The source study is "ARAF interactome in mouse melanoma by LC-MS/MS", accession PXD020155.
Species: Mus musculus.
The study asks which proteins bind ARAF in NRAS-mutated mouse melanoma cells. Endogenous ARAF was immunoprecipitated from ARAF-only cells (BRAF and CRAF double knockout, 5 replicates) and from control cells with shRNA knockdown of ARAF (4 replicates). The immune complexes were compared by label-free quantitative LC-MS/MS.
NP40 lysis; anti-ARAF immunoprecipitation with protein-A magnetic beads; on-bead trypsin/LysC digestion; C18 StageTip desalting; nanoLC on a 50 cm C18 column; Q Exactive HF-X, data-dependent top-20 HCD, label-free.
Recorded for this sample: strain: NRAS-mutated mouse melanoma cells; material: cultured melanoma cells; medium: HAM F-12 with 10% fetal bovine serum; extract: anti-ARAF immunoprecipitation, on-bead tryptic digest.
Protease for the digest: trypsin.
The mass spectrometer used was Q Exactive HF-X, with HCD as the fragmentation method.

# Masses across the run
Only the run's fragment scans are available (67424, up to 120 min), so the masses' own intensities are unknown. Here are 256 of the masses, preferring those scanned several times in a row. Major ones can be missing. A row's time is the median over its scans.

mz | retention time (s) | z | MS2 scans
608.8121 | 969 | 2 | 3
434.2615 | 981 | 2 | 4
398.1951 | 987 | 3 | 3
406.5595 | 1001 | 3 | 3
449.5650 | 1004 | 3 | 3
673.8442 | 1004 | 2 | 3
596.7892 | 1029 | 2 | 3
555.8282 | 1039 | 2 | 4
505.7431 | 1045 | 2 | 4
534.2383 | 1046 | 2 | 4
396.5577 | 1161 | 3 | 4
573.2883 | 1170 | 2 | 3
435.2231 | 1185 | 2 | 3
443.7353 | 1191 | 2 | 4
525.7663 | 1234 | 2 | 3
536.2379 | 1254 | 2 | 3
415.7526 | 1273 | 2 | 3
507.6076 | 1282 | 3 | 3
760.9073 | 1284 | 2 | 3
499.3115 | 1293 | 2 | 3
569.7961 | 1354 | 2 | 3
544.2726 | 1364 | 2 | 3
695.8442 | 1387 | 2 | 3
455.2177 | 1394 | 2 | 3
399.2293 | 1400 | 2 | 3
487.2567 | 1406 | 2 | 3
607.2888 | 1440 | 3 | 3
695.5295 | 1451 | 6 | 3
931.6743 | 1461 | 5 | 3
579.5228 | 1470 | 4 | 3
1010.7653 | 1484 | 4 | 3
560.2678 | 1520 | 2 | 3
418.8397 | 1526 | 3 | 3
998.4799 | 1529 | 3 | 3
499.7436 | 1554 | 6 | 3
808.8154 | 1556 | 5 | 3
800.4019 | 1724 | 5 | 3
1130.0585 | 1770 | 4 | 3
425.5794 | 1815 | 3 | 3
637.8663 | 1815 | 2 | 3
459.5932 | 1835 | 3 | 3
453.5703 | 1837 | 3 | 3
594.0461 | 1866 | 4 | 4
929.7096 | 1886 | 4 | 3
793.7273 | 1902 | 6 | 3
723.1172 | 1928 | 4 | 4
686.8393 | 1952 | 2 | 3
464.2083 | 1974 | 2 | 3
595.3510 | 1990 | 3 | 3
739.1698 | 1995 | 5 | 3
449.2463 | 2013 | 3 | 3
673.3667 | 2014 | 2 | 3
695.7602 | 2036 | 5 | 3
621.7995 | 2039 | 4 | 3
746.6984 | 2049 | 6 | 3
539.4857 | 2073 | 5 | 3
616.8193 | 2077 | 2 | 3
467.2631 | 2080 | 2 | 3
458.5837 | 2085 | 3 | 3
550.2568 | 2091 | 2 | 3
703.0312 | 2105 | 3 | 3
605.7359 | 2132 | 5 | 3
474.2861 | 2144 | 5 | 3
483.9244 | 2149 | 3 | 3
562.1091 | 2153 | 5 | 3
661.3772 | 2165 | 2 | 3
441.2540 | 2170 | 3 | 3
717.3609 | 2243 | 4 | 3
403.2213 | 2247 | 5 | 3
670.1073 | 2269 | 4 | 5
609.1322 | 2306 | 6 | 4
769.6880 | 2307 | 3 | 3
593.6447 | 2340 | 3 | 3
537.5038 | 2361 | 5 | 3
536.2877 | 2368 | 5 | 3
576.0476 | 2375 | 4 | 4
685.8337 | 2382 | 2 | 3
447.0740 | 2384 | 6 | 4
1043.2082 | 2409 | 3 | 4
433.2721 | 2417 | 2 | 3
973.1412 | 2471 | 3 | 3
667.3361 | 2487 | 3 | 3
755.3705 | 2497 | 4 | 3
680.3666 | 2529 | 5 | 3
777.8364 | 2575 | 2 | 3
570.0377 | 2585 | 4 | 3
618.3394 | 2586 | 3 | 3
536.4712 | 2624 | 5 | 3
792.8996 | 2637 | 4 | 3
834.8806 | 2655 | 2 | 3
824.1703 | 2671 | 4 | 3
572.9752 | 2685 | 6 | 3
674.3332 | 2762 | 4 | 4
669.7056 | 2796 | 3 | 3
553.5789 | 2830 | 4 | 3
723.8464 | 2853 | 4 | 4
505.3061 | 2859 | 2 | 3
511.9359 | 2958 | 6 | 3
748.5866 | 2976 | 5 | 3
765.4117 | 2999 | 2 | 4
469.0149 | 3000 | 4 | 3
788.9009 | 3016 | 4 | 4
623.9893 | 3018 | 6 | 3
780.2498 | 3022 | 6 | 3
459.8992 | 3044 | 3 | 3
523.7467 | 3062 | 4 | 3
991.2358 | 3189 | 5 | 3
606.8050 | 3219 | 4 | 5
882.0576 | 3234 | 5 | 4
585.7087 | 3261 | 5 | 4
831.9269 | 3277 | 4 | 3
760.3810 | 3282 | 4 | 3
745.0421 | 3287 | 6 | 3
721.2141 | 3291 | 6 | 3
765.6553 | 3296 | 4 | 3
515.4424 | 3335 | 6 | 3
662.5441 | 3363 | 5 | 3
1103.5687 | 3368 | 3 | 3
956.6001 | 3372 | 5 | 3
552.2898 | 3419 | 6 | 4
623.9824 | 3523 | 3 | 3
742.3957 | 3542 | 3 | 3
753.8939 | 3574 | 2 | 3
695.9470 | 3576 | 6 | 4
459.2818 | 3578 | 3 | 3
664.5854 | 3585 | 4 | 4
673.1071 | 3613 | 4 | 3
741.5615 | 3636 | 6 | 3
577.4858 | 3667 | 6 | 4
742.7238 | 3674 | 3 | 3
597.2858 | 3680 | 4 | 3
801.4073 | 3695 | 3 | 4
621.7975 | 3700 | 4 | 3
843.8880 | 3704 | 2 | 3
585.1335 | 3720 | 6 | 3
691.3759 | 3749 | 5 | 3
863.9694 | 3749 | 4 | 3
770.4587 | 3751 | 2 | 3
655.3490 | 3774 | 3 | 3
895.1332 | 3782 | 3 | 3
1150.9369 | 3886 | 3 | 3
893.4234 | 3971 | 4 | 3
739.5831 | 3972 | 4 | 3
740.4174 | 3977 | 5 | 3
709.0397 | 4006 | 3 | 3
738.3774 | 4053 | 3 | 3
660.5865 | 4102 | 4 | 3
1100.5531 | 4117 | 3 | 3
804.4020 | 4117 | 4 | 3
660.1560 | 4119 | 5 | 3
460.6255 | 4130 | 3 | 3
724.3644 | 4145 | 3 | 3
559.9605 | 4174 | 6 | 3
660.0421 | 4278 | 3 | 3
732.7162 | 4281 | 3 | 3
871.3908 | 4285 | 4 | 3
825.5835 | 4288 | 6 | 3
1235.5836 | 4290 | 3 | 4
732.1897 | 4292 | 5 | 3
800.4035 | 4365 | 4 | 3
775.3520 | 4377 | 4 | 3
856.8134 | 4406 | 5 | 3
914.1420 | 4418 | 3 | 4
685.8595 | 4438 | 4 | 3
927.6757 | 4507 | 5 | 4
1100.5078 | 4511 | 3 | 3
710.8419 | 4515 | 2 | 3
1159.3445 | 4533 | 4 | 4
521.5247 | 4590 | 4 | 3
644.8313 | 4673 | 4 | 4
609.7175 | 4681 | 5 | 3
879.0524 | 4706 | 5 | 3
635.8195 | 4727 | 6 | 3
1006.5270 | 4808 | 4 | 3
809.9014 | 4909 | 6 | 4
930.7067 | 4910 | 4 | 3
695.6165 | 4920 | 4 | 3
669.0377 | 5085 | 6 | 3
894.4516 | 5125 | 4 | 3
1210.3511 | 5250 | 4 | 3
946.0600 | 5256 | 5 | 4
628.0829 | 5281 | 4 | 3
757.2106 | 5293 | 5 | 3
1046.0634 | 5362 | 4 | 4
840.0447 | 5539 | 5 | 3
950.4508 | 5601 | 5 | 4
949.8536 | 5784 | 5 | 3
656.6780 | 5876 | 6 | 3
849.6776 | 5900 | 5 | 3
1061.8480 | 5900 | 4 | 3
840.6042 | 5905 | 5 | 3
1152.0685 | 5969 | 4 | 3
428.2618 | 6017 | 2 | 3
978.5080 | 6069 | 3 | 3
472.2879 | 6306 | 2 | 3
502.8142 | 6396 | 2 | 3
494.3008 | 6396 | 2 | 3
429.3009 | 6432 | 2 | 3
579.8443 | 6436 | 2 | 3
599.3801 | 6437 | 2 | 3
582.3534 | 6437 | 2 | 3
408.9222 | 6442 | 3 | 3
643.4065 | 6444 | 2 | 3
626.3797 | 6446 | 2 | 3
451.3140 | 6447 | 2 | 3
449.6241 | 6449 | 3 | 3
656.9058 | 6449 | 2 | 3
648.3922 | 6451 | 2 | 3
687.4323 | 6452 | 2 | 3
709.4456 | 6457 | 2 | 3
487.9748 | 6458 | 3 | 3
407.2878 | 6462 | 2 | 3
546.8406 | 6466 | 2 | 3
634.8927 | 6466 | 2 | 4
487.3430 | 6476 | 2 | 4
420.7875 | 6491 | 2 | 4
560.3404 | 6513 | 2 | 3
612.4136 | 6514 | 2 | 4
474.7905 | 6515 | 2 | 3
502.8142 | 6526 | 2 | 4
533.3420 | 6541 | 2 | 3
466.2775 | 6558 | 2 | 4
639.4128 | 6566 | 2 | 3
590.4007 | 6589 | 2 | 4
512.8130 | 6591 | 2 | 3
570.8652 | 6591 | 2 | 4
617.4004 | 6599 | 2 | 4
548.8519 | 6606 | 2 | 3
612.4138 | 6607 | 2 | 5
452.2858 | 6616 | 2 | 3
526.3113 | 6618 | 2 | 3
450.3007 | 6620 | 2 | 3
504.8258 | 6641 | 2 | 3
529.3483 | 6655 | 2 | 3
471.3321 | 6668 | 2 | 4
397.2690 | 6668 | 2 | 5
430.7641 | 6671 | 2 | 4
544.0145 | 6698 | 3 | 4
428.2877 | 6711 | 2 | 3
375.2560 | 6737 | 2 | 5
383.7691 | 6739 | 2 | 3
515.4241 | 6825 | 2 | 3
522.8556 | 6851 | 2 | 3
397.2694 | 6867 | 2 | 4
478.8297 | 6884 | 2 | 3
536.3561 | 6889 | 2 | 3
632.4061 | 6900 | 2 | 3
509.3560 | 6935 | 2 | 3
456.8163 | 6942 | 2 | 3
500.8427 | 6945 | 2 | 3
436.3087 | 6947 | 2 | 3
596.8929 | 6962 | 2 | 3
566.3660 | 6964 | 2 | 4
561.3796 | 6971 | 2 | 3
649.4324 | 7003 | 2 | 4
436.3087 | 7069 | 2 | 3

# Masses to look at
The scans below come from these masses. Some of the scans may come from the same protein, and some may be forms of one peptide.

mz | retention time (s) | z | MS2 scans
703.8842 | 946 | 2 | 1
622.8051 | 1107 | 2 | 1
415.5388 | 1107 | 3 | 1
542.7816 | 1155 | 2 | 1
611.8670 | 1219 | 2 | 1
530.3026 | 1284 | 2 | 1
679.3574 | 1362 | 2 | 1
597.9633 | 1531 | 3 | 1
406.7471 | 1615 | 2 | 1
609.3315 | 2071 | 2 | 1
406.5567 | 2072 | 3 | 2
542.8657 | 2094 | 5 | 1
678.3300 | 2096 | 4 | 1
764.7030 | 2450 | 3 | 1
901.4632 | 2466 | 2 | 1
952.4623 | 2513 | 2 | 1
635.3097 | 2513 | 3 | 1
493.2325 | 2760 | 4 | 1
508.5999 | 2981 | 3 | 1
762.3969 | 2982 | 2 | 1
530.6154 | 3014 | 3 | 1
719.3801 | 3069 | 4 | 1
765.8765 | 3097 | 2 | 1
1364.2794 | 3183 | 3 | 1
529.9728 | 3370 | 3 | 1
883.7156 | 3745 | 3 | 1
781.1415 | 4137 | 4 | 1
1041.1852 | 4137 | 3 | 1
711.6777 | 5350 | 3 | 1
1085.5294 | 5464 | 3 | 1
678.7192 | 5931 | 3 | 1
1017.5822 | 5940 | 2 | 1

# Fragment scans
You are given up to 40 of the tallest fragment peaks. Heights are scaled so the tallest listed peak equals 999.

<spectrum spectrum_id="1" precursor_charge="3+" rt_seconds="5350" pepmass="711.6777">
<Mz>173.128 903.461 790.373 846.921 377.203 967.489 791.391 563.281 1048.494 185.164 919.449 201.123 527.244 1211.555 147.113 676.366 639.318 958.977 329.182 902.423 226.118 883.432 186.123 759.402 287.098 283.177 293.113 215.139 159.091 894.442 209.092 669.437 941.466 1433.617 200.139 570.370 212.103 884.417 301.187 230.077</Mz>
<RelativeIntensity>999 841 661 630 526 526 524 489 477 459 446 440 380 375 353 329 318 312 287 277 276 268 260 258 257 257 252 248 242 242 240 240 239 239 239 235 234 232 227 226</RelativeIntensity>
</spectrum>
Marked peaks: y1 at 147.113, immonium W at 159.091, a2 at 185.164, int. NDG at 287.098, y3 at 377.203, y4 at 563.281, y5 at 676.366, b7 at 759.402, y6 at 791.391, y7-NH3 at 902.423, y7 at 919.449, y8 at 1048.494, y9 at 1211.555
Assignment: VINDGLFYYEQDLWTEK - near certain, 99%

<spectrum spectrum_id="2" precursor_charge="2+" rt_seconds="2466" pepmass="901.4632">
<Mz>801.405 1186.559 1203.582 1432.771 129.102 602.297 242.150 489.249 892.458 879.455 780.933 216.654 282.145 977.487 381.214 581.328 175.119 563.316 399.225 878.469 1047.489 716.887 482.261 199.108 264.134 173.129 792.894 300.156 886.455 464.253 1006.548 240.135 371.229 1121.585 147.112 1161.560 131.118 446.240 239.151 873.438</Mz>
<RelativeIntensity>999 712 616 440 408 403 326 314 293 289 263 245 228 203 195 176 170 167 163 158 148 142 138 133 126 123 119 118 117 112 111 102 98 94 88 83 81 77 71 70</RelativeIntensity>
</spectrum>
Marked peaks: a2 at 173.129, y1 at 175.119, int. PT at 199.108, int. PTT-H2O at 282.145, int. PTT at 300.156, a4 at 371.229, b4-H2O at 381.214, b4 at 399.225, b5-H2O at 482.261, y8 2+ at 489.249, b6-H2O at 581.328, y10 2+ at 602.297, y14-NH3 2+ at 792.894, y14 2+ at 801.405, y7-NH3 at 873.438, precursor-H2O 2+ at 892.458, y8 at 977.487, y10-NH3 at 1186.559, y10 at 1203.582
Assignment: SLPTTVPESPNYRNAR - very likely, 90%

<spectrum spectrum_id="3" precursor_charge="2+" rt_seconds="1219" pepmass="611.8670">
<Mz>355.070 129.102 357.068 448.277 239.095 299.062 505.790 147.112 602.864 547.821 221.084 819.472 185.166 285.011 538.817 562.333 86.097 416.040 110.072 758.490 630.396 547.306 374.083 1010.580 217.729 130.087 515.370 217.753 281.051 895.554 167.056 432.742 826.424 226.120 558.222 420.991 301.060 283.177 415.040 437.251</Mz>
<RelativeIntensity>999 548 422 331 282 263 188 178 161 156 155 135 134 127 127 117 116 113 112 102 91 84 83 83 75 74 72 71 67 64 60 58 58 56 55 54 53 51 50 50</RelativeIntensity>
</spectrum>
Marked peaks: immonium L/I at 86.097, immonium H at 110.072, y1-H2O at 129.102, y1-NH3 at 130.087, y1 at 147.112, a2 at 185.166, b7 2+ at 432.742, y7 2+ at 448.277, y8 2+ at 505.790, y4 at 515.370, b9 2+ at 538.817, y9 2+ at 562.333, precursor-H2O 2+ at 602.864, y5 at 630.396, y6 at 758.490, y7 at 895.554, y8 at 1010.580
Assignment: VLDHKDRVLK - near certain, 99%

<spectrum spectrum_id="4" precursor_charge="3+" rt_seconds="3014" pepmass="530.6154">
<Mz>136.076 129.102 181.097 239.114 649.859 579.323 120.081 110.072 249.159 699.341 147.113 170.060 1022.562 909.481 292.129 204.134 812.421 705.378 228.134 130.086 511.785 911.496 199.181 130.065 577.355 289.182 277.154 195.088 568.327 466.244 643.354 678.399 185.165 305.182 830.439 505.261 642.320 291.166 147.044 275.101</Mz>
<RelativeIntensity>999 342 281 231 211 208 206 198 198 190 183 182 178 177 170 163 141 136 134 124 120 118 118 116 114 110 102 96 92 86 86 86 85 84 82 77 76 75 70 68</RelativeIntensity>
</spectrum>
Marked peaks: y1-H2O at 129.102, y1-NH3 at 130.086, immonium Y at 136.076, y1 at 147.113, y2 at 204.134, int. YL-CO at 249.159, b2-NH3 at 275.101, int. YL at 277.154, b2 at 292.129, y9 2+ at 511.785, y10 2+ at 568.327, y11 2+ at 649.859, y12-NH3 2+ at 705.378, y8 at 909.481, y9 at 1022.562
Assignment: YQYLLTGRVYEGK - near certain, 99%

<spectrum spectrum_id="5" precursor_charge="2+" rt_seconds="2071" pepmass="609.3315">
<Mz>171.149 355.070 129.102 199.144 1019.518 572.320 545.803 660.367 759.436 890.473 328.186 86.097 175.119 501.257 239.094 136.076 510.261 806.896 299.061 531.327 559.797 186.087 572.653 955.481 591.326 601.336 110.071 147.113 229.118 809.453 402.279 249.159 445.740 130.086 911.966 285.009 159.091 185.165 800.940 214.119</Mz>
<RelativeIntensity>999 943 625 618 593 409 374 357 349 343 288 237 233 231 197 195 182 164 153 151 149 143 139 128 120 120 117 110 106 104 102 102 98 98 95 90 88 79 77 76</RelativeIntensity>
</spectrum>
Marked peaks: a2 at 171.149, y1 at 175.119, b2 at 199.144, int. VE at 229.118, b3 at 328.186, y3 at 402.279, y7 2+ at 445.740, y8-H2O 2+ at 501.257, y8 2+ at 510.261, y4 at 531.327, y9 2+ at 559.797, y5 at 660.367, y6 at 759.436, y7 at 890.473, y8 at 1019.518
Assignment: VVEMVEEKVR - near certain, 99%

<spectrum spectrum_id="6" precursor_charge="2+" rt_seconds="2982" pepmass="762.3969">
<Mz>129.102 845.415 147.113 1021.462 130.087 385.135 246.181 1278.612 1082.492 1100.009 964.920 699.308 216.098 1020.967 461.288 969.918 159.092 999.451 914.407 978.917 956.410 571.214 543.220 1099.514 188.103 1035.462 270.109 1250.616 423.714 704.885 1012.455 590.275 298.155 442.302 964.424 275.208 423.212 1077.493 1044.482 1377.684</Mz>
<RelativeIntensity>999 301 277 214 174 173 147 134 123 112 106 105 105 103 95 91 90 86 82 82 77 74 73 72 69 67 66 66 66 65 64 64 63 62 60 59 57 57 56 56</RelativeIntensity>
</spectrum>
Marked peaks: y1-H2O at 129.102, y1-NH3 at 130.087, y1 at 147.113, y2 at 246.181, y4 at 442.302, b10 2+ at 590.275, y12 2+ at 704.885, b9 at 1082.492, a11 at 1250.616, b11 at 1278.612, b12 at 1377.684
Assignment: DSSQTPRFYPVVK - very likely, 90%

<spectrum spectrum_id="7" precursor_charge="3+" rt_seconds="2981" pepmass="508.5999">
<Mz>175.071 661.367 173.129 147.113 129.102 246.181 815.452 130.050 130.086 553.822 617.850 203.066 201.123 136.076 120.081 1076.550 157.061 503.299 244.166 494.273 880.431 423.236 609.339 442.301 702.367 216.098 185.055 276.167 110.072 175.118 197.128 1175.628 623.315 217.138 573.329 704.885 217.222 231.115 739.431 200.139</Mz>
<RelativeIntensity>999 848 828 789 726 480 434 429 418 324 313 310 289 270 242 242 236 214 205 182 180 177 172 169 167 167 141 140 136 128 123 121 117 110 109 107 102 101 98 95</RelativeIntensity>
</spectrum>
Same neutral mass as scan 6, in a different charge state and at about the same time. The peaks in common include scan 6's y1, y2, y4 and y12 2+.
Marked peaks: immonium F at 120.081, y1-H2O at 129.102, y1-NH3 at 130.086, immonium Y at 136.076, y1 at 147.113, y3 2+ at 173.129, a2 at 175.071, b2-H2O at 185.055, int. PV at 197.128, b2 at 203.066, int. SQ at 216.098, y2 at 246.181, y4 at 442.301, y8 2+ at 503.299, y9 2+ at 553.822, y10-NH3 2+ at 609.339, y10 2+ at 617.850, y11 2+ at 661.367, y12 2+ at 704.885
Assignment: DSSQTPRFYPVVK - near certain, 99%

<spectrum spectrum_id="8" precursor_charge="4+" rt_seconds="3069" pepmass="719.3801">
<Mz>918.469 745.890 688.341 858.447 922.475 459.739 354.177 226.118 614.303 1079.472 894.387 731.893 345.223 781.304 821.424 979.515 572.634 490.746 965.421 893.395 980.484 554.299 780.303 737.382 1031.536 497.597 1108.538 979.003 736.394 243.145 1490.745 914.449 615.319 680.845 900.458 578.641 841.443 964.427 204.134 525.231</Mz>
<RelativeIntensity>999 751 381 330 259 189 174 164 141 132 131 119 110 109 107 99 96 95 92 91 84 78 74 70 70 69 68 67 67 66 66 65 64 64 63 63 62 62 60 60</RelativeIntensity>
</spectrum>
Marked peaks: int. PQ at 226.118, int. PQQ at 354.177, y8 2+ at 459.739, b13 3+ at 497.597, b15 3+ at 572.634, b16 3+ at 615.319, b12-NH3 2+ at 680.845, b6 at 737.382, b13 2+ at 745.890, y7 at 821.424, b15 2+ at 858.447, y8-H2O at 900.458, y8 at 918.469, b16 2+ at 922.475, b17 2+ at 979.003, b9 at 1108.538
Assignment: KPEEPRFSHPTALPQQLPSQQLMSK - very likely, 90%

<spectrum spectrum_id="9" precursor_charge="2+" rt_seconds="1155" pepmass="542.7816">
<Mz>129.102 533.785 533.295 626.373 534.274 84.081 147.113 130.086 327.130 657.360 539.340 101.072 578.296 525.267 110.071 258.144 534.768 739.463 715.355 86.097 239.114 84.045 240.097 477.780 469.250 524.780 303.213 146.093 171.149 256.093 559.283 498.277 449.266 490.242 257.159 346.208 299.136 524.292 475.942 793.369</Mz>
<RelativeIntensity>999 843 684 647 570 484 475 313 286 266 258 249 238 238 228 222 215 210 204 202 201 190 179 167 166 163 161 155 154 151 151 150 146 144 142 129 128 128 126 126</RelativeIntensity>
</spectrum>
Marked peaks: immonium Q-NH3 at 84.045, immonium K-NH3 at 84.081, immonium L/I at 86.097, a1 at 101.072, immonium H at 110.071, y1-H2O at 129.102, y1-NH3 at 130.086, y1 at 147.113, b2-H2O at 239.114, b2-NH3 at 240.097, y2-H2O at 257.159, y2-NH3 at 258.144, y3 at 346.208, b4-NH3 at 490.242, precursor-H2O 2+ at 533.785, precursor-NH3 2+ at 534.274, y5 at 578.296, y6 at 715.355, b7-NH3 at 793.369
Assignment: QQLHTMAQK - near certain, 99%

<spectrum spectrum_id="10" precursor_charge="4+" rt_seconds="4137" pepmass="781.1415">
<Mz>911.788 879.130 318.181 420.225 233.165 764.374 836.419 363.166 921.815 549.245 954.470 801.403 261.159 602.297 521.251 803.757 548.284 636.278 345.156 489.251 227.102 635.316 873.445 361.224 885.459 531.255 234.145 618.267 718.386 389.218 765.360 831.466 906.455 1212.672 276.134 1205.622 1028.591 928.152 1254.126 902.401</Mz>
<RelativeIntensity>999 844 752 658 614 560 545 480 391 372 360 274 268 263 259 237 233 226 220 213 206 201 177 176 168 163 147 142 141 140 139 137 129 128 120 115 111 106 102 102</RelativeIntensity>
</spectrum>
Marked peaks: int. PE at 227.102, a2 at 233.165, b2 at 261.159, int. FGA at 276.134, b3 at 318.181, a4 at 361.224, b4 at 389.218, y8 2+ at 489.251, y10 2+ at 602.297, y14 2+ at 801.403, y22 3+ at 836.419, y24 3+ at 911.788, y26 3+ at 954.470, y22 2+ at 1254.126
Assignment: LFGAPEPSTIARS[+79.9663]LPTTVPESPNYRNAR - long shot, 35% / LFGAPEPS[+79.9663]TIARSLPTTVPESPNYRNAR - long shot, 35% / LFGAPEPST[+79.9663]IARSLPTTVPESPNYRNAR - long shot, 15%

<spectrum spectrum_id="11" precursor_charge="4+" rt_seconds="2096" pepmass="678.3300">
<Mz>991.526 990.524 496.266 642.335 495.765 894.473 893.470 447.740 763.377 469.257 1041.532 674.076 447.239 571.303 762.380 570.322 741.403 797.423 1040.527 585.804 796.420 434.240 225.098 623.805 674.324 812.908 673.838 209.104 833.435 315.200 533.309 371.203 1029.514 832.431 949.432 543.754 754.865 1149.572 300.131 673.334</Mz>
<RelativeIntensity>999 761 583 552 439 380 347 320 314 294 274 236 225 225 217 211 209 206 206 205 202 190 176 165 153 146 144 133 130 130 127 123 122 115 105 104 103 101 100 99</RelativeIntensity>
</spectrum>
Marked peaks: b2 at 225.098, y7 2+ at 469.257, b10 2+ at 543.754, precursor-NH3 4+ at 674.076, precursor-NH3 4+ iso1 at 674.324, y12-NH3 2+ at 754.865, y19 3+ at 762.380, y12 2+ at 763.377, y13 2+ at 812.908, b9 at 949.432
Assignment: HSSNPPLESHVGWVMDSREHRPR - very likely, 90%
Likely interfering peptide: HAPPPAAVNGQPPPEPSAPAK, charge 3, m/z 677.35; its peaks: b2 at 209.104, y3 at 315.200, y6 at 570.322, b7 at 642.335, b8 at 741.403, y8 at 796.420, y9 at 893.470, y10 at 990.524, b11 at 1040.527

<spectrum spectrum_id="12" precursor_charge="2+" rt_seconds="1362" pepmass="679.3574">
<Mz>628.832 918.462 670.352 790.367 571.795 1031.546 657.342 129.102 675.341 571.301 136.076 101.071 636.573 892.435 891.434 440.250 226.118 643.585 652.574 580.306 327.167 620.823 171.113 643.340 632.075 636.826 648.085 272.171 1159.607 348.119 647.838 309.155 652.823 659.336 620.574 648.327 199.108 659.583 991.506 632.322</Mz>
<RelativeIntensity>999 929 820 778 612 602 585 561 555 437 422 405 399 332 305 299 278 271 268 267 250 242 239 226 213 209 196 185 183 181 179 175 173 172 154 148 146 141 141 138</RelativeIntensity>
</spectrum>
Marked peaks: immonium Q at 101.071, a2 at 171.113, b2 at 199.108, int. PQ at 226.118, y2 at 272.171, b3-H2O at 309.155, b3 at 327.167, b4 at 440.250, y10-H2O 2+ at 571.301, y10-NH3 2+ at 571.795, y10 2+ at 580.306, y11 2+ at 628.832, precursor-H2O 2+ at 670.352, y6 at 675.341, y7 at 790.367, y8 at 918.462, y9 at 1031.546, y10 at 1159.607
Assignment: TPQLKDSSQTPR - near certain, 99%

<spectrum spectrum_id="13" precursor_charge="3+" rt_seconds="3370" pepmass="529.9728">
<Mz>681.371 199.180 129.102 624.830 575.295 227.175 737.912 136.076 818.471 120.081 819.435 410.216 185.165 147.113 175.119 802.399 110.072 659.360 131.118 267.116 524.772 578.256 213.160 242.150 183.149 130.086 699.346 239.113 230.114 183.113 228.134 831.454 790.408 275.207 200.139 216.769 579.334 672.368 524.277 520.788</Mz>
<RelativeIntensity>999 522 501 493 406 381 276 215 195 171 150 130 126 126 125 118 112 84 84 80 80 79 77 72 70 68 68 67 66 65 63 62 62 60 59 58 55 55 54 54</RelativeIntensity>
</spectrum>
Marked peaks: immonium Y at 136.076, y1 at 175.119, int. IV-CO at 185.165, a2 at 199.180, int. IV at 213.160, b2 at 227.175, int. TQ at 230.114, y6 2+ at 410.216, y8 2+ at 524.772, y9 2+ at 575.295, y10 2+ at 624.830, y11-H2O 2+ at 672.368, y11 2+ at 681.371, y12 2+ at 737.912, y6-NH3 at 802.399, y6 at 819.435
Assignment: ILIVTQTPPYMRR - near certain, 99%

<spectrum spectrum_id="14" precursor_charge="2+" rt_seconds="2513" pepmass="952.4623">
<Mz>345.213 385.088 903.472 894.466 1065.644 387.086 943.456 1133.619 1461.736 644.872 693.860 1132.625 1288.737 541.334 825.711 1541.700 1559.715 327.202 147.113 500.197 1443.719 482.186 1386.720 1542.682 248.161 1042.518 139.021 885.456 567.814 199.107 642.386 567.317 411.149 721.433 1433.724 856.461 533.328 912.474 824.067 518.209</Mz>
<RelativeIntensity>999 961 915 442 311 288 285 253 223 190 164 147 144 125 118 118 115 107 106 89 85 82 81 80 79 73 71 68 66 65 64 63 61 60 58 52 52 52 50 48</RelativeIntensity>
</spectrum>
Marked peaks: y1 at 147.113, int. TP at 199.107, y2 at 248.161, y3-H2O at 327.202, y3 at 345.213, b5-H2O at 500.197, b5 at 518.209, y10 2+ at 533.328, y5 at 541.334, y6 at 642.386, y13-H3PO4 2+ at 644.872, y13 2+ at 693.860, precursor-H3PO4 2+ at 903.472, precursor-H2O 2+ at 943.456, y10 at 1065.644, y13-H3PO4 at 1288.737, y13 at 1386.720, b15-H3PO4 at 1461.736, b15-H2O at 1541.700, b15-NH3 at 1542.682, b15 at 1559.715
Assignment: ETESAPGS[+79.9663]PRAVTPVPTK - very likely, 90%

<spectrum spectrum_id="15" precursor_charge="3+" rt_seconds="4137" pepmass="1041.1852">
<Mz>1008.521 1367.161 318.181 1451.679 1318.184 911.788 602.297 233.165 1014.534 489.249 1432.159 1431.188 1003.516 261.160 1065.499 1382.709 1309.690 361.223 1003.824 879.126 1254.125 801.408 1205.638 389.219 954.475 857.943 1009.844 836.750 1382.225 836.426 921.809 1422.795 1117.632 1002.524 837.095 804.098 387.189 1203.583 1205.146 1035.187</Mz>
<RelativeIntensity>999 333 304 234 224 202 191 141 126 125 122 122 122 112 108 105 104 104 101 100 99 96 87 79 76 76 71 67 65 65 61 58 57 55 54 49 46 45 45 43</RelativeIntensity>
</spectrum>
Against scan 2, this peptide measures about 1319.62 Da heavier. Recurring here: scan 2's y8 2+, y10, y10 2+ and y14 2+.
Marked peaks: a2 at 233.165, b2 at 261.160, b3 at 318.181, a4 at 361.223, b4 at 389.219, y8 2+ at 489.249, y10 2+ at 602.297, y14 2+ at 801.408, y15 2+ at 857.943, y26 3+ at 954.475, b19 2+ at 1008.521, precursor-H2O 3+ at 1035.187, y10 at 1203.583, y22-H3PO4 2+ at 1205.146, y22-H3PO4 2+ iso1 at 1205.638, y22 2+ at 1254.125, b13-H3PO4 at 1309.690, y24-H3PO4 2+ at 1318.184, y24 2+ at 1367.161, y26-H3PO4 2+ at 1382.225, y26 2+ at 1431.188
Assignment: LFGAPEPSTIARS[+79.9663]LPTTVPESPNYRNAR - toss-up, 50% / LFGAPEPS[+79.9663]TIARSLPTTVPESPNYRNAR - long shot, 25% / LFGAPEPST[+79.9663]IARSLPTTVPESPNYRNAR - long shot, 10%

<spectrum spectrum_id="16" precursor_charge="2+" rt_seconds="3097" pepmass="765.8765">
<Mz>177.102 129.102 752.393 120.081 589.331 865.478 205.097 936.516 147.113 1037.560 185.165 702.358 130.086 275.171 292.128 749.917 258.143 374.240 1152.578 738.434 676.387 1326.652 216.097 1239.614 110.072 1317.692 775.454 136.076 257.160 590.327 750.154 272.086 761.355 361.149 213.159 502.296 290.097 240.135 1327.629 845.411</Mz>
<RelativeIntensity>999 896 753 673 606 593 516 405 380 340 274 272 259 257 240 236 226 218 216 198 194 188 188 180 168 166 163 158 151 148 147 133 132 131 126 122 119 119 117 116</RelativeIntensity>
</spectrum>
Marked peaks: immonium F at 120.081, y1-H2O at 129.102, y1-NH3 at 130.086, immonium Y at 136.076, y1 at 147.113, a2 at 177.102, b2 at 205.097, int. SQ at 216.097, y2-H2O at 257.160, y2-NH3 at 258.143, int. SSD-H2O at 272.086, y2 at 275.171, int. SSD at 290.097, b3 at 292.128, b4-H2O at 361.149, y3 at 374.240, y4 at 502.296, y5 at 589.331, y6 at 752.393, y7 at 865.478, y8 at 936.516, y9 at 1037.560, y10 at 1152.578, y11 at 1239.614, y12 at 1326.652
Assignment: GFSSDTALYSQVQK - near certain, 99%

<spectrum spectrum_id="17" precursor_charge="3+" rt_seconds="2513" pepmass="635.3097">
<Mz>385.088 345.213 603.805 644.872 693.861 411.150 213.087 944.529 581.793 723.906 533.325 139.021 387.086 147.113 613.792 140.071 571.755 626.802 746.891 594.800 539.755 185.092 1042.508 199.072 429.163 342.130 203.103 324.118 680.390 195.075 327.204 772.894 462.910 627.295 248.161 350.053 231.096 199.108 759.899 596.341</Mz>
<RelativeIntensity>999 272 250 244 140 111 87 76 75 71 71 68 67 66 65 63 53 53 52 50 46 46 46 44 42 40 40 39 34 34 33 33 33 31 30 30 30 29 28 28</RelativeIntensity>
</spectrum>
The same neutral mass as scan 14, at another charge and at about the same time. Shared peaks include that scan's y1, y2, y3, y10 2+ and y13 2+.
Marked peaks: y1 at 147.113, a2 at 203.103, b2-H2O at 213.087, b2 at 231.096, y2 at 248.161, y3-H2O at 327.204, b3-H2O at 342.130, y3 at 345.213, b4-H2O at 429.163, y10 2+ at 533.325, y12-H3PO4 2+ at 596.341, y13-H3PO4 2+ at 644.872, y14-H3PO4 2+ at 680.390, y13 2+ at 693.861, y15-H3PO4 2+ at 723.906, y15 2+ at 772.894
Assignment: ETESAPGS[+79.9663]PRAVTPVPTK - likely, 80% / ETESAPGSPRAVT[+79.9663]PVPTK - long shot, 10%

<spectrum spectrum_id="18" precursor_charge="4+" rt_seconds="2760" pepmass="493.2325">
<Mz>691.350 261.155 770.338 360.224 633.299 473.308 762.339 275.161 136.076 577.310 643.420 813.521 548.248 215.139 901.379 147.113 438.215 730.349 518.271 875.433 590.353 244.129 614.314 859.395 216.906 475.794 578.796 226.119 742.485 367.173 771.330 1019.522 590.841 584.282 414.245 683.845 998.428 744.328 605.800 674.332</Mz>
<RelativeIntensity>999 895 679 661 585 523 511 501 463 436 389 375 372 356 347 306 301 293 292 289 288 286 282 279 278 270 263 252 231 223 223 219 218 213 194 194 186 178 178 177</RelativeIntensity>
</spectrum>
Marked peaks: y1 at 147.113, a2 at 215.139, b7 2+ at 438.215, int. DFRV at 518.271, y10 2+ at 548.248, y5 at 584.282, y7 at 770.338, b7 at 875.433, y8 at 901.379, y9 at 998.428
Assignment: LEDFRVDPPMGEEGNHK - very likely, 90%

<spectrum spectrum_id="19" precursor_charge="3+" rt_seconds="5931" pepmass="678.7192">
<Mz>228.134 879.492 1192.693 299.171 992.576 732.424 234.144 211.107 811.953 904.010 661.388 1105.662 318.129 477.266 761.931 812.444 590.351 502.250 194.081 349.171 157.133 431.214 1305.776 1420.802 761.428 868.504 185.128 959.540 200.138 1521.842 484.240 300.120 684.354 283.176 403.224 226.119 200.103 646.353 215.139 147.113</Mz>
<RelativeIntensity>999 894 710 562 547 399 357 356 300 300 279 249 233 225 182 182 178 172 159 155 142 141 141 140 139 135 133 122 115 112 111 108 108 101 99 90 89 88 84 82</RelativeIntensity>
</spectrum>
Marked peaks: y1 at 147.113, int. AL-CO at 157.133, int. AL at 185.128, int. QA at 200.103, a2 at 200.138, b2-NH3 at 211.107, int. LT at 215.139, b2 at 228.134, y2 at 234.144, b3 at 299.171, int. TTD-H2O at 300.120, int. TTD at 318.129, y3 at 349.171, int. LTTD at 431.214, y4 at 477.266, y5 at 590.351, y6 at 661.388, y7 at 732.424, y14 2+ at 761.428, y14 2+ iso1 at 761.931, y15 2+ at 811.953, y8 at 879.492, y17 2+ at 904.010, y9 at 992.576, y10 at 1105.662, y11 at 1192.693, y12 at 1305.776, y13 at 1420.802, y14 at 1521.842
Assignment: VQALTTDISLIFAALKDSK - near certain, 99%

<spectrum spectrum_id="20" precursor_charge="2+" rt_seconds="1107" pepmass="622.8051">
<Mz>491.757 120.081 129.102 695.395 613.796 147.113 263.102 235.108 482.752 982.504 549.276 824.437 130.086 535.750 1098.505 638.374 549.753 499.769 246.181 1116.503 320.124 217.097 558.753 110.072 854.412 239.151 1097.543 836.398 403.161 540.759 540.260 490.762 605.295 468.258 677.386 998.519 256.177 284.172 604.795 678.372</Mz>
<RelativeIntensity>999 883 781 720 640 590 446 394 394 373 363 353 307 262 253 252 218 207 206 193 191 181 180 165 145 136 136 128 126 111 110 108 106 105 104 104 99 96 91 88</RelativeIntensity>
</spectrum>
Marked peaks: immonium H at 110.072, immonium F at 120.081, y1-H2O at 129.102, y1-NH3 at 130.086, y1 at 147.113, a2 at 235.108, b2 at 263.102, y2 at 284.172, b3 at 320.124, b4-H2O at 403.161, y9-H2O 2+ at 482.752, y9 2+ at 491.757, y10-H2O 2+ at 540.260, y10-NH3 2+ at 540.759, y10 2+ at 549.276, b10 2+ at 549.753, precursor-H2O 2+ at 613.796, y5 at 638.374, y6-H2O at 677.386, y6-NH3 at 678.372, y6 at 695.395, y7 at 824.437, y9 at 982.504, y10 at 1097.543, b10 at 1098.505
Assignment: FDGTEGPRTHK - near certain, 99%

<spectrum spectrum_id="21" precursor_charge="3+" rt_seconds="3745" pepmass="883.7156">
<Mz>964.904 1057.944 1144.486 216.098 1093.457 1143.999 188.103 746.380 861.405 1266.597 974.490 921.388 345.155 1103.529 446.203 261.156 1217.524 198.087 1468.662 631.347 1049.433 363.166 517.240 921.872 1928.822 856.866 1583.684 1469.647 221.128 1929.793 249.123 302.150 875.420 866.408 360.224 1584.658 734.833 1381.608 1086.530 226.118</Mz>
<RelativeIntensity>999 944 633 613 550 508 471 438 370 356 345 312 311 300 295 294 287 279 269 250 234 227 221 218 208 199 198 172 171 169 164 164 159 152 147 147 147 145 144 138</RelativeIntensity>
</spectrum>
Marked peaks: a2 at 188.103, b2-H2O at 198.087, b2 at 216.098, int. TF-CO at 221.128, int. TF at 249.123, y2 at 261.156, b3-H2O at 345.155, y3 at 360.224, b3 at 363.166, b4-H2O at 446.203, b5-H2O at 517.240, y5 at 631.347, y12 2+ at 734.833, y6 at 746.380, y14 2+ at 856.866, y7 at 861.405, y15 2+ at 921.388, y16 2+ at 964.904, y8 at 974.490, y17 2+ at 1057.944, y18 2+ at 1093.457, y9 at 1103.529, y20 2+ at 1217.524, y10 at 1266.597, y12 at 1468.662, y13 at 1583.684
Assignment: NTFTAWSEEDSDYEIDDRDVNK - near certain, 99%

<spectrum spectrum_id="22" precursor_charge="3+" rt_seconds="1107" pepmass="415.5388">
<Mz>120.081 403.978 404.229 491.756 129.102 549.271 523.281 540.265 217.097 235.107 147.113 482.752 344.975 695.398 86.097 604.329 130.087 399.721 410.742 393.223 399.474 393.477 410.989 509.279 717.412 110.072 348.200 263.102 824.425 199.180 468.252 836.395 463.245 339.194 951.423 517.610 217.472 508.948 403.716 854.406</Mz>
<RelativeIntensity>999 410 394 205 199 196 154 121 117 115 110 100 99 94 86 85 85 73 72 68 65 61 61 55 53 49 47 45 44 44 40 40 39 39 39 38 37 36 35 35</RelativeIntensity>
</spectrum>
The same neutral mass as scan 20, at another charge and at about the same time. The peaks in common include scan 20's b2, y1, y6, y9 2+ and y10 2+.
Marked peaks: immonium H at 110.072, immonium F at 120.081, y1-H2O at 129.102, y1-NH3 at 130.087, y1 at 147.113, a2 at 235.107, b2 at 263.102, y6-H2O 2+ at 339.194, y6 2+ at 348.200, y7-H2O 2+ at 403.716, y8 2+ at 463.245, y9-H2O 2+ at 482.752, y9 2+ at 491.756, y10-H2O 2+ at 540.265, y10 2+ at 549.271, y6 at 695.398
Assignment: FDGTEGPRTHK - near certain, 99%

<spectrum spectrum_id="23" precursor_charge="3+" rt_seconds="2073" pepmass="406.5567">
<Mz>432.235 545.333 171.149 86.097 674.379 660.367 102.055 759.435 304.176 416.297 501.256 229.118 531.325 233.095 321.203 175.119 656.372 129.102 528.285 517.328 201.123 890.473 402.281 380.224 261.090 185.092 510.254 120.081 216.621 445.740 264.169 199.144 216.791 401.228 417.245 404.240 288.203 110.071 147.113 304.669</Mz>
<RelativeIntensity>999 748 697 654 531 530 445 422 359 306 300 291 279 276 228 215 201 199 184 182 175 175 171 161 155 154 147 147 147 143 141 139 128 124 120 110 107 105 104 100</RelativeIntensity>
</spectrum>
The same neutral mass as scan 5, at another charge and at about the same time. Shared peaks include scan 5's b2, y1, y3, y4, y5, y6, y7 and y7 2+.
Marked peaks: immonium E at 102.055, a2 at 171.149, y1 at 175.119, b2 at 199.144, y6 2+ at 380.224, y3 at 402.281, y7 2+ at 445.740, y8-H2O 2+ at 501.256, y4 at 531.325, y5 at 660.367, y6 at 759.435, y7 at 890.473
Assignment: VVEMVEEKVR - near certain, 99%

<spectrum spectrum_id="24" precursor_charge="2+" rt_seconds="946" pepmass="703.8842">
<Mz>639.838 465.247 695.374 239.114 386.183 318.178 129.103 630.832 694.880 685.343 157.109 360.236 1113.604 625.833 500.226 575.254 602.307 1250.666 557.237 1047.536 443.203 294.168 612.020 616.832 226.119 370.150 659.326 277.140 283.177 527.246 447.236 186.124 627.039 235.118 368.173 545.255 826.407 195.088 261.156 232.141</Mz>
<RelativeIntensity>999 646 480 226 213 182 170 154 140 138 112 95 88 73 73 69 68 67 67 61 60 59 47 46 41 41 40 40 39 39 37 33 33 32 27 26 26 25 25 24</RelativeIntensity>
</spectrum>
Marked peaks: y1-H2O at 129.103, b2-NH3 at 277.140, b2 at 294.168, y3 at 360.236, y13-H2O 2+ at 616.832, y13 2+ at 625.833, b13 2+ at 630.832, precursor-H2O 2+ at 694.880, precursor-NH3 2+ at 695.374, b11 at 1047.536, y12 at 1113.604, y13 at 1250.666
Assignment: RHPVVAGGSGEGRK - very likely, 90%

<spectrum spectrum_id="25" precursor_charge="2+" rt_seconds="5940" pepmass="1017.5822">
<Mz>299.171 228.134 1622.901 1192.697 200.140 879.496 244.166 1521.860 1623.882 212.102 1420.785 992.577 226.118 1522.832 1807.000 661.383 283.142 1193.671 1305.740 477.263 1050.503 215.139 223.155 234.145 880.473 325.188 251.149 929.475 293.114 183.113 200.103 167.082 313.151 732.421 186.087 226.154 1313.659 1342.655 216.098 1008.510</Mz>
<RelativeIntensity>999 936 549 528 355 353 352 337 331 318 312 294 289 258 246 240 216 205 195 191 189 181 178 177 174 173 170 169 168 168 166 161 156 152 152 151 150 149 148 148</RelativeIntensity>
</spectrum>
The same neutral mass as scan 19, in a different charge state and at about the same time. The peaks in common include scan 19's y4, y6, y7, y8, y9, y11, y13 and y14.
Marked peaks: int. QA at 200.103, a2 at 200.140, int. LT at 215.139, b2 at 228.134, y2 at 234.145, b3 at 299.171, y4 at 477.263, y6 at 661.383, y7 at 732.421, y8 at 879.496, y9 at 992.577, y11 at 1192.697, y13 at 1420.785, y14 at 1521.860, y15 at 1622.901, y17 at 1807.000
Assignment: VQALTTDISLIFAALKDSK - near certain, 99%

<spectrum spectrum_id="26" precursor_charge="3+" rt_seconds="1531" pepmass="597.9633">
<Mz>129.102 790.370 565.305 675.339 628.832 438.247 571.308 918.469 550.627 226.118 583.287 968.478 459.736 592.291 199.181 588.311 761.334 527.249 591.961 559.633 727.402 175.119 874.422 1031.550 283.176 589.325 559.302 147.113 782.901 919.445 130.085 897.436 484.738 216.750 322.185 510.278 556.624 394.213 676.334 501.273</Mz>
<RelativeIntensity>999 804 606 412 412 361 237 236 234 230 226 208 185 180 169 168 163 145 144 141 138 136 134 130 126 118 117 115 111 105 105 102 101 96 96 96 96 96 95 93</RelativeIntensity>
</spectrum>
Against scan 12, this peptide measures about 434.17 Da heavier. Shared peaks include scan 12's y6, y7, y8, y9 and y11 2+. Shifted by that mass: scan 12's b3 to 761.334 (b6 here), b4 to 874.422 (b7 here).
Marked peaks: y1 at 175.119, int. PQ at 226.118, b4-H3PO4 at 438.247, y8 2+ at 459.736, y4 at 501.273, precursor-H3PO4 3+ at 565.305, y10-H2O 2+ at 571.308, y5 at 588.311, precursor-H2O 3+ at 591.961, precursor-NH3 3+ at 592.291, y11 2+ at 628.832, y6 at 675.339, b6 at 761.334, y7 at 790.370, b7 at 874.422, y8 at 918.469, y9 at 1031.550
Assignment: TPRT[+79.9663]PQLKDSSQTPR - likely, 70% / T[+79.9663]PRTPQLKDSSQTPR - long shot, 25%

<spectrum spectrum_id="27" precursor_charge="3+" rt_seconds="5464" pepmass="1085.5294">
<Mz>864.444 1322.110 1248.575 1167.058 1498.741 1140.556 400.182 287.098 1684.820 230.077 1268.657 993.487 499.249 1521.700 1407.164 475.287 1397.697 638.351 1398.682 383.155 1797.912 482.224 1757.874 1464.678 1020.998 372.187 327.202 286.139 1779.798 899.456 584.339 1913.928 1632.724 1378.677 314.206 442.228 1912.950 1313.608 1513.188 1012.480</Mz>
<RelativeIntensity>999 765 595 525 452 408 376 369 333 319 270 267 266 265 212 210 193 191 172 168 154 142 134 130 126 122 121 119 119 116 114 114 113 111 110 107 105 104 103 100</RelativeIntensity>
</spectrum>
Compared with scan 1, the neutral mass is about 1121.56 Da heavier. Shifted by that mass: scan 1's y1 to 1268.657 (y10 here), y3 to 1498.741 (y12 here), y4 to 1684.820 (y13 here), y5 to 1797.912 (y14 here), y6 to 1912.950 (y15 here).
Marked peaks: int. ND at 230.077, int. DGL at 286.139, int. NDG at 287.098, b3 at 327.202, int. INDG at 400.182, b4 at 442.228, y4 at 475.287, b5-NH3 at 482.224, b5 at 499.249, y5 at 638.351, y7 at 864.444, y14 2+ at 899.456, y8 at 993.487, y16-NH3 2+ at 1012.480, y16 2+ at 1020.998, y9 at 1140.556, y18 2+ at 1167.058, y19 2+ at 1248.575, y10 at 1268.657, y20-NH3 2+ at 1313.608, y20 2+ at 1322.110, y21 2+ at 1378.677, y11 at 1397.697, y22 2+ at 1407.164, y23 2+ at 1464.678, y12 at 1498.741, y24-NH3 2+ at 1513.188, y24 2+ at 1521.700, y13 at 1684.820, y14 at 1797.912, y15 at 1912.950
Assignment: VINDGLFYYEQDLWTEKFEPEYSQIK - near certain, 99%

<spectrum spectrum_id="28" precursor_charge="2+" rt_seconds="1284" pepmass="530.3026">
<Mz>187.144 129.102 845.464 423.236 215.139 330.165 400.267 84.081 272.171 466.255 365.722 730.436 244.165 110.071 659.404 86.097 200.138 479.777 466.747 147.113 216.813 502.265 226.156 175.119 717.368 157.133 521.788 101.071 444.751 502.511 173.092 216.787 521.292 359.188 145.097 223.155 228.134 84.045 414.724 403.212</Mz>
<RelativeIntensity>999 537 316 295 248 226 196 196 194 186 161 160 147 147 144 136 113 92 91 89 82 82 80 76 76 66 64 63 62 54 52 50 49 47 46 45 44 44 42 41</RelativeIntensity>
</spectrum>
Marked peaks: immonium K-NH3 at 84.081, immonium L/I at 86.097, y1-H2O at 129.102, y1 at 147.113, a2 at 187.144, int. AK at 200.138, b2 at 215.139, b3 at 330.165, y6 2+ at 365.722, y3 at 400.267, y7-NH3 2+ at 414.724, y7 2+ at 423.236, y8 2+ at 479.777, precursor-H2O 2+ at 521.292, precursor-NH3 2+ at 521.788, y5 at 659.404, y6 at 730.436, y7 at 845.464
Assignment: TLDAKMPRK - near certain, 98%

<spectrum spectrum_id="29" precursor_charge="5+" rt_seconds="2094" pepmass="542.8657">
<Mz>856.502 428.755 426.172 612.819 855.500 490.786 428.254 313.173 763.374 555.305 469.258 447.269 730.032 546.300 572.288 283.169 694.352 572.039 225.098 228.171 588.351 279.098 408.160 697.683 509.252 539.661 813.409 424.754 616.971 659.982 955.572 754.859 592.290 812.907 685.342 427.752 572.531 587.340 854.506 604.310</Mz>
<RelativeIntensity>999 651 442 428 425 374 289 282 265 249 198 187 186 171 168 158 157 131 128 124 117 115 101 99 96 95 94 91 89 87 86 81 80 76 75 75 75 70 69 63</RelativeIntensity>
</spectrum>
The same neutral mass as scan 11, in a different charge state and at about the same time. Shared peaks include scan 11's b2, y7 2+, y12 2+ and y13 2+.
Marked peaks: b2 at 225.098, y4 2+ at 283.169, y7 3+ at 313.173, b4-H2O at 408.160, b4 at 426.172, y7 2+ at 469.258, y12 3+ at 509.252, y9 2+ at 592.290, y15 3+ at 616.971, y16 3+ at 659.982, y17 3+ at 697.683, y18 3+ at 730.032, y12-NH3 2+ at 754.859, y12 2+ at 763.374, y13 2+ at 812.907, y13 2+ iso1 at 813.409
Assignment: HSSNPPLESHVGWVMDSREHRPR - near certain, 99%

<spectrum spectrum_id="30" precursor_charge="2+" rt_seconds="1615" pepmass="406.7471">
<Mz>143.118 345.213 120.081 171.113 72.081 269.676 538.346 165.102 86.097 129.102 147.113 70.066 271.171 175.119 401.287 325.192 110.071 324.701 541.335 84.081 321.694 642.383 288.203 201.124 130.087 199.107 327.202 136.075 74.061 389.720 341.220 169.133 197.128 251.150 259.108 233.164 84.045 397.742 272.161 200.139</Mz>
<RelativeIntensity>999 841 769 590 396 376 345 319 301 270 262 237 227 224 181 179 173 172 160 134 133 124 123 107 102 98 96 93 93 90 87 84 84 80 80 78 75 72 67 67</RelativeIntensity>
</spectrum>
Relative to scan 14, the neutral mass is about 1091.43 Da lighter. Shared peaks include that scan's y1, y3, y5 and y6.
Marked peaks: immonium P at 70.066, immonium V at 72.081, immonium T at 74.061, immonium K-NH3 at 84.081, y1-H2O at 129.102, y1-NH3 at 130.087, a2 at 143.118, y1 at 147.113, int. PV-CO at 169.133, b2 at 171.113, int. PV at 197.128, int. TP at 199.107, int. VT at 201.124, y5 2+ at 271.171, b3 at 272.161, y6 2+ at 321.694, y3-H2O at 327.202, y3 at 345.213, precursor-H2O 2+ at 397.742, y5 at 541.335, y6 at 642.383
Assignment: AVTPVPTK - very likely, 95%

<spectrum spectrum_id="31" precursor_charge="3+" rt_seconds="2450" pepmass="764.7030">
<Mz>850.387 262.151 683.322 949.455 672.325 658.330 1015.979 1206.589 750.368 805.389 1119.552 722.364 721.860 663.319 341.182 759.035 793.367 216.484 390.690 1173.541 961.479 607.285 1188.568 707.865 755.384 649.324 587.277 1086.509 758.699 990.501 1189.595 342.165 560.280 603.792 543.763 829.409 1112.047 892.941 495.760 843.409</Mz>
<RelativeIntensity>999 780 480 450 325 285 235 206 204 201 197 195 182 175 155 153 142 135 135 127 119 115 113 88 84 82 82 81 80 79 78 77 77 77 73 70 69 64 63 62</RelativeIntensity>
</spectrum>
Marked peaks: y2 at 262.151, b6 2+ at 342.165, b7 2+ at 390.690, b9 2+ at 495.760, y9 2+ at 543.763, b10 2+ at 560.280, y10 2+ at 587.277, b11 2+ at 603.792, y5 at 607.285, b12-H2O 2+ at 663.319, b12 2+ at 672.325, b6 at 683.322, b13 2+ at 721.860, b13 2+ iso1 at 722.364, b14 2+ at 750.368, precursor-H2O 3+ at 758.699, precursor-NH3 3+ at 759.035, y6 at 793.367, y14 2+ at 805.389, b15 2+ at 843.409, y7 at 850.387, b16 2+ at 892.941, y8 at 949.455, b9 at 990.501, b18 2+ at 1015.979, y9 at 1086.509, b10 at 1119.552, y10 at 1173.541, b11-H2O at 1188.568, b11 at 1206.589
Assignment: TRHSSNPPLESHVGWVMDSR - near certain, 99%

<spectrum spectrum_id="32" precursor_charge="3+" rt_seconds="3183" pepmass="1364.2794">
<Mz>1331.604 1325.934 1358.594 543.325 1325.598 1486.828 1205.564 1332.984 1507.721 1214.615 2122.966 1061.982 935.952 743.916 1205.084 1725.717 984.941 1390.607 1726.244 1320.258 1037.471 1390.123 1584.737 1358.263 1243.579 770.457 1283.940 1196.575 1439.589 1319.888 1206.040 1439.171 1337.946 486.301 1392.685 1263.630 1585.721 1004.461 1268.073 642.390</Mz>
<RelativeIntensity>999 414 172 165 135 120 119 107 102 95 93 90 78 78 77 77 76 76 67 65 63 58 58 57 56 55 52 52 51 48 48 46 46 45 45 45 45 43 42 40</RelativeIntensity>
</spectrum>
Marked peaks: -
Assignment: no confident match

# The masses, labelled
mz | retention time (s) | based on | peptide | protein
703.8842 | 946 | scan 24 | RHPVVAGGSGEGRK | Larp1
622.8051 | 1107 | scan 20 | FDGTEGPRTHK | Larp1
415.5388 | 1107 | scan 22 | FDGTEGPRTHK | Larp1
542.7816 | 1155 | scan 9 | QQLHTMAQK | Sap130
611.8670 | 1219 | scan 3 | VLDHKDRVLK | Sap130
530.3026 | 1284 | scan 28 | TLDAKMPRK | Larp1
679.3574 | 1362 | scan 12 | TPQLKDSSQTPR | Larp1
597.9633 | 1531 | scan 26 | TPRT[+79.9663]PQLKDSSQTPR (site uncertain) | Larp1
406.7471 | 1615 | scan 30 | AVTPVPTK | Larp1
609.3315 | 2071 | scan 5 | VVEMVEEKVR | Larp1
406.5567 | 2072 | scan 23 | VVEMVEEKVR | Larp1
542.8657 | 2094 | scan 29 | HSSNPPLESHVGWVMDSREHRPR | Larp1
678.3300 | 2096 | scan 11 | HSSNPPLESHVGWVMDSREHRPR | Larp1
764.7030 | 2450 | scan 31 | TRHSSNPPLESHVGWVMDSR | Larp1
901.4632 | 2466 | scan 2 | SLPTTVPESPNYRNAR | Larp1
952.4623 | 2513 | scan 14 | ETESAPGS[+79.9663]PRAVTPVPTK | Larp1
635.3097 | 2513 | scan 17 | ETESAPGS[+79.9663]PRAVTPVPTK (site uncertain) | Larp1
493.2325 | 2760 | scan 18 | LEDFRVDPPMGEEGNHK | Larp1
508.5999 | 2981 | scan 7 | DSSQTPRFYPVVK | Larp1
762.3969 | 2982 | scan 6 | DSSQTPRFYPVVK | Larp1
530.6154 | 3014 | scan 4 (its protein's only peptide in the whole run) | YQYLLTGRVYEGK | Timp3 (rests on one peptide)
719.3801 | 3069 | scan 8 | KPEEPRFSHPTALPQQLPSQQLMSK | Larp1
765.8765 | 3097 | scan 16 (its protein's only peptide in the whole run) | GFSSDTALYSQVQK | Dok1 (rests on one peptide)
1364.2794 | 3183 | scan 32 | unassigned | -
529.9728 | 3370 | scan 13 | ILIVTQTPPYMRR | Larp1
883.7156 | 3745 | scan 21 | NTFTAWSEEDSDYEIDDRDVNK | Larp1
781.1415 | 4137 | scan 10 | LFGAPEPSTIARS[+79.9663]LPTTVPESPNYRNAR (site uncertain) | Larp1
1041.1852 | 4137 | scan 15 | LFGAPEPSTIARS[+79.9663]LPTTVPESPNYRNAR (site uncertain) | Larp1
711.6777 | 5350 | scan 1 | VINDGLFYYEQDLWTEK | Larp1
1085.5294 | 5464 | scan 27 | VINDGLFYYEQDLWTEKFEPEYSQIK | Larp1
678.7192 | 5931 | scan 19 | VQALTTDISLIFAALKDSK | Larp1
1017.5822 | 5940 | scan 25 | VQALTTDISLIFAALKDSK | Larp1

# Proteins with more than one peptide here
- Scans 1, 2, 5, 6, 7, 8, 10, 11, 12, 13, 14, 15, 17, 18, 19, 20, 21, 22, 23, 24, 25, 26, 27, 28, 29, 30 and 31: 20 peptides of La-related protein 1 (Larp1, Q6ZQ58). These scans cover residues 343-353, 422-450, 491-508, 550-574, 598-632, 655-680, 731-758, 762-782, 786-794, 797-821 and 998-1028 of its 1072 residues.
- Scans 3 and 9: 2 peptides of Histone deacetylase complex subunit SAP130 (Sap130, Q8BIH0). These scans cover residues 332-340 and 1028-1037 of its 1057 residues.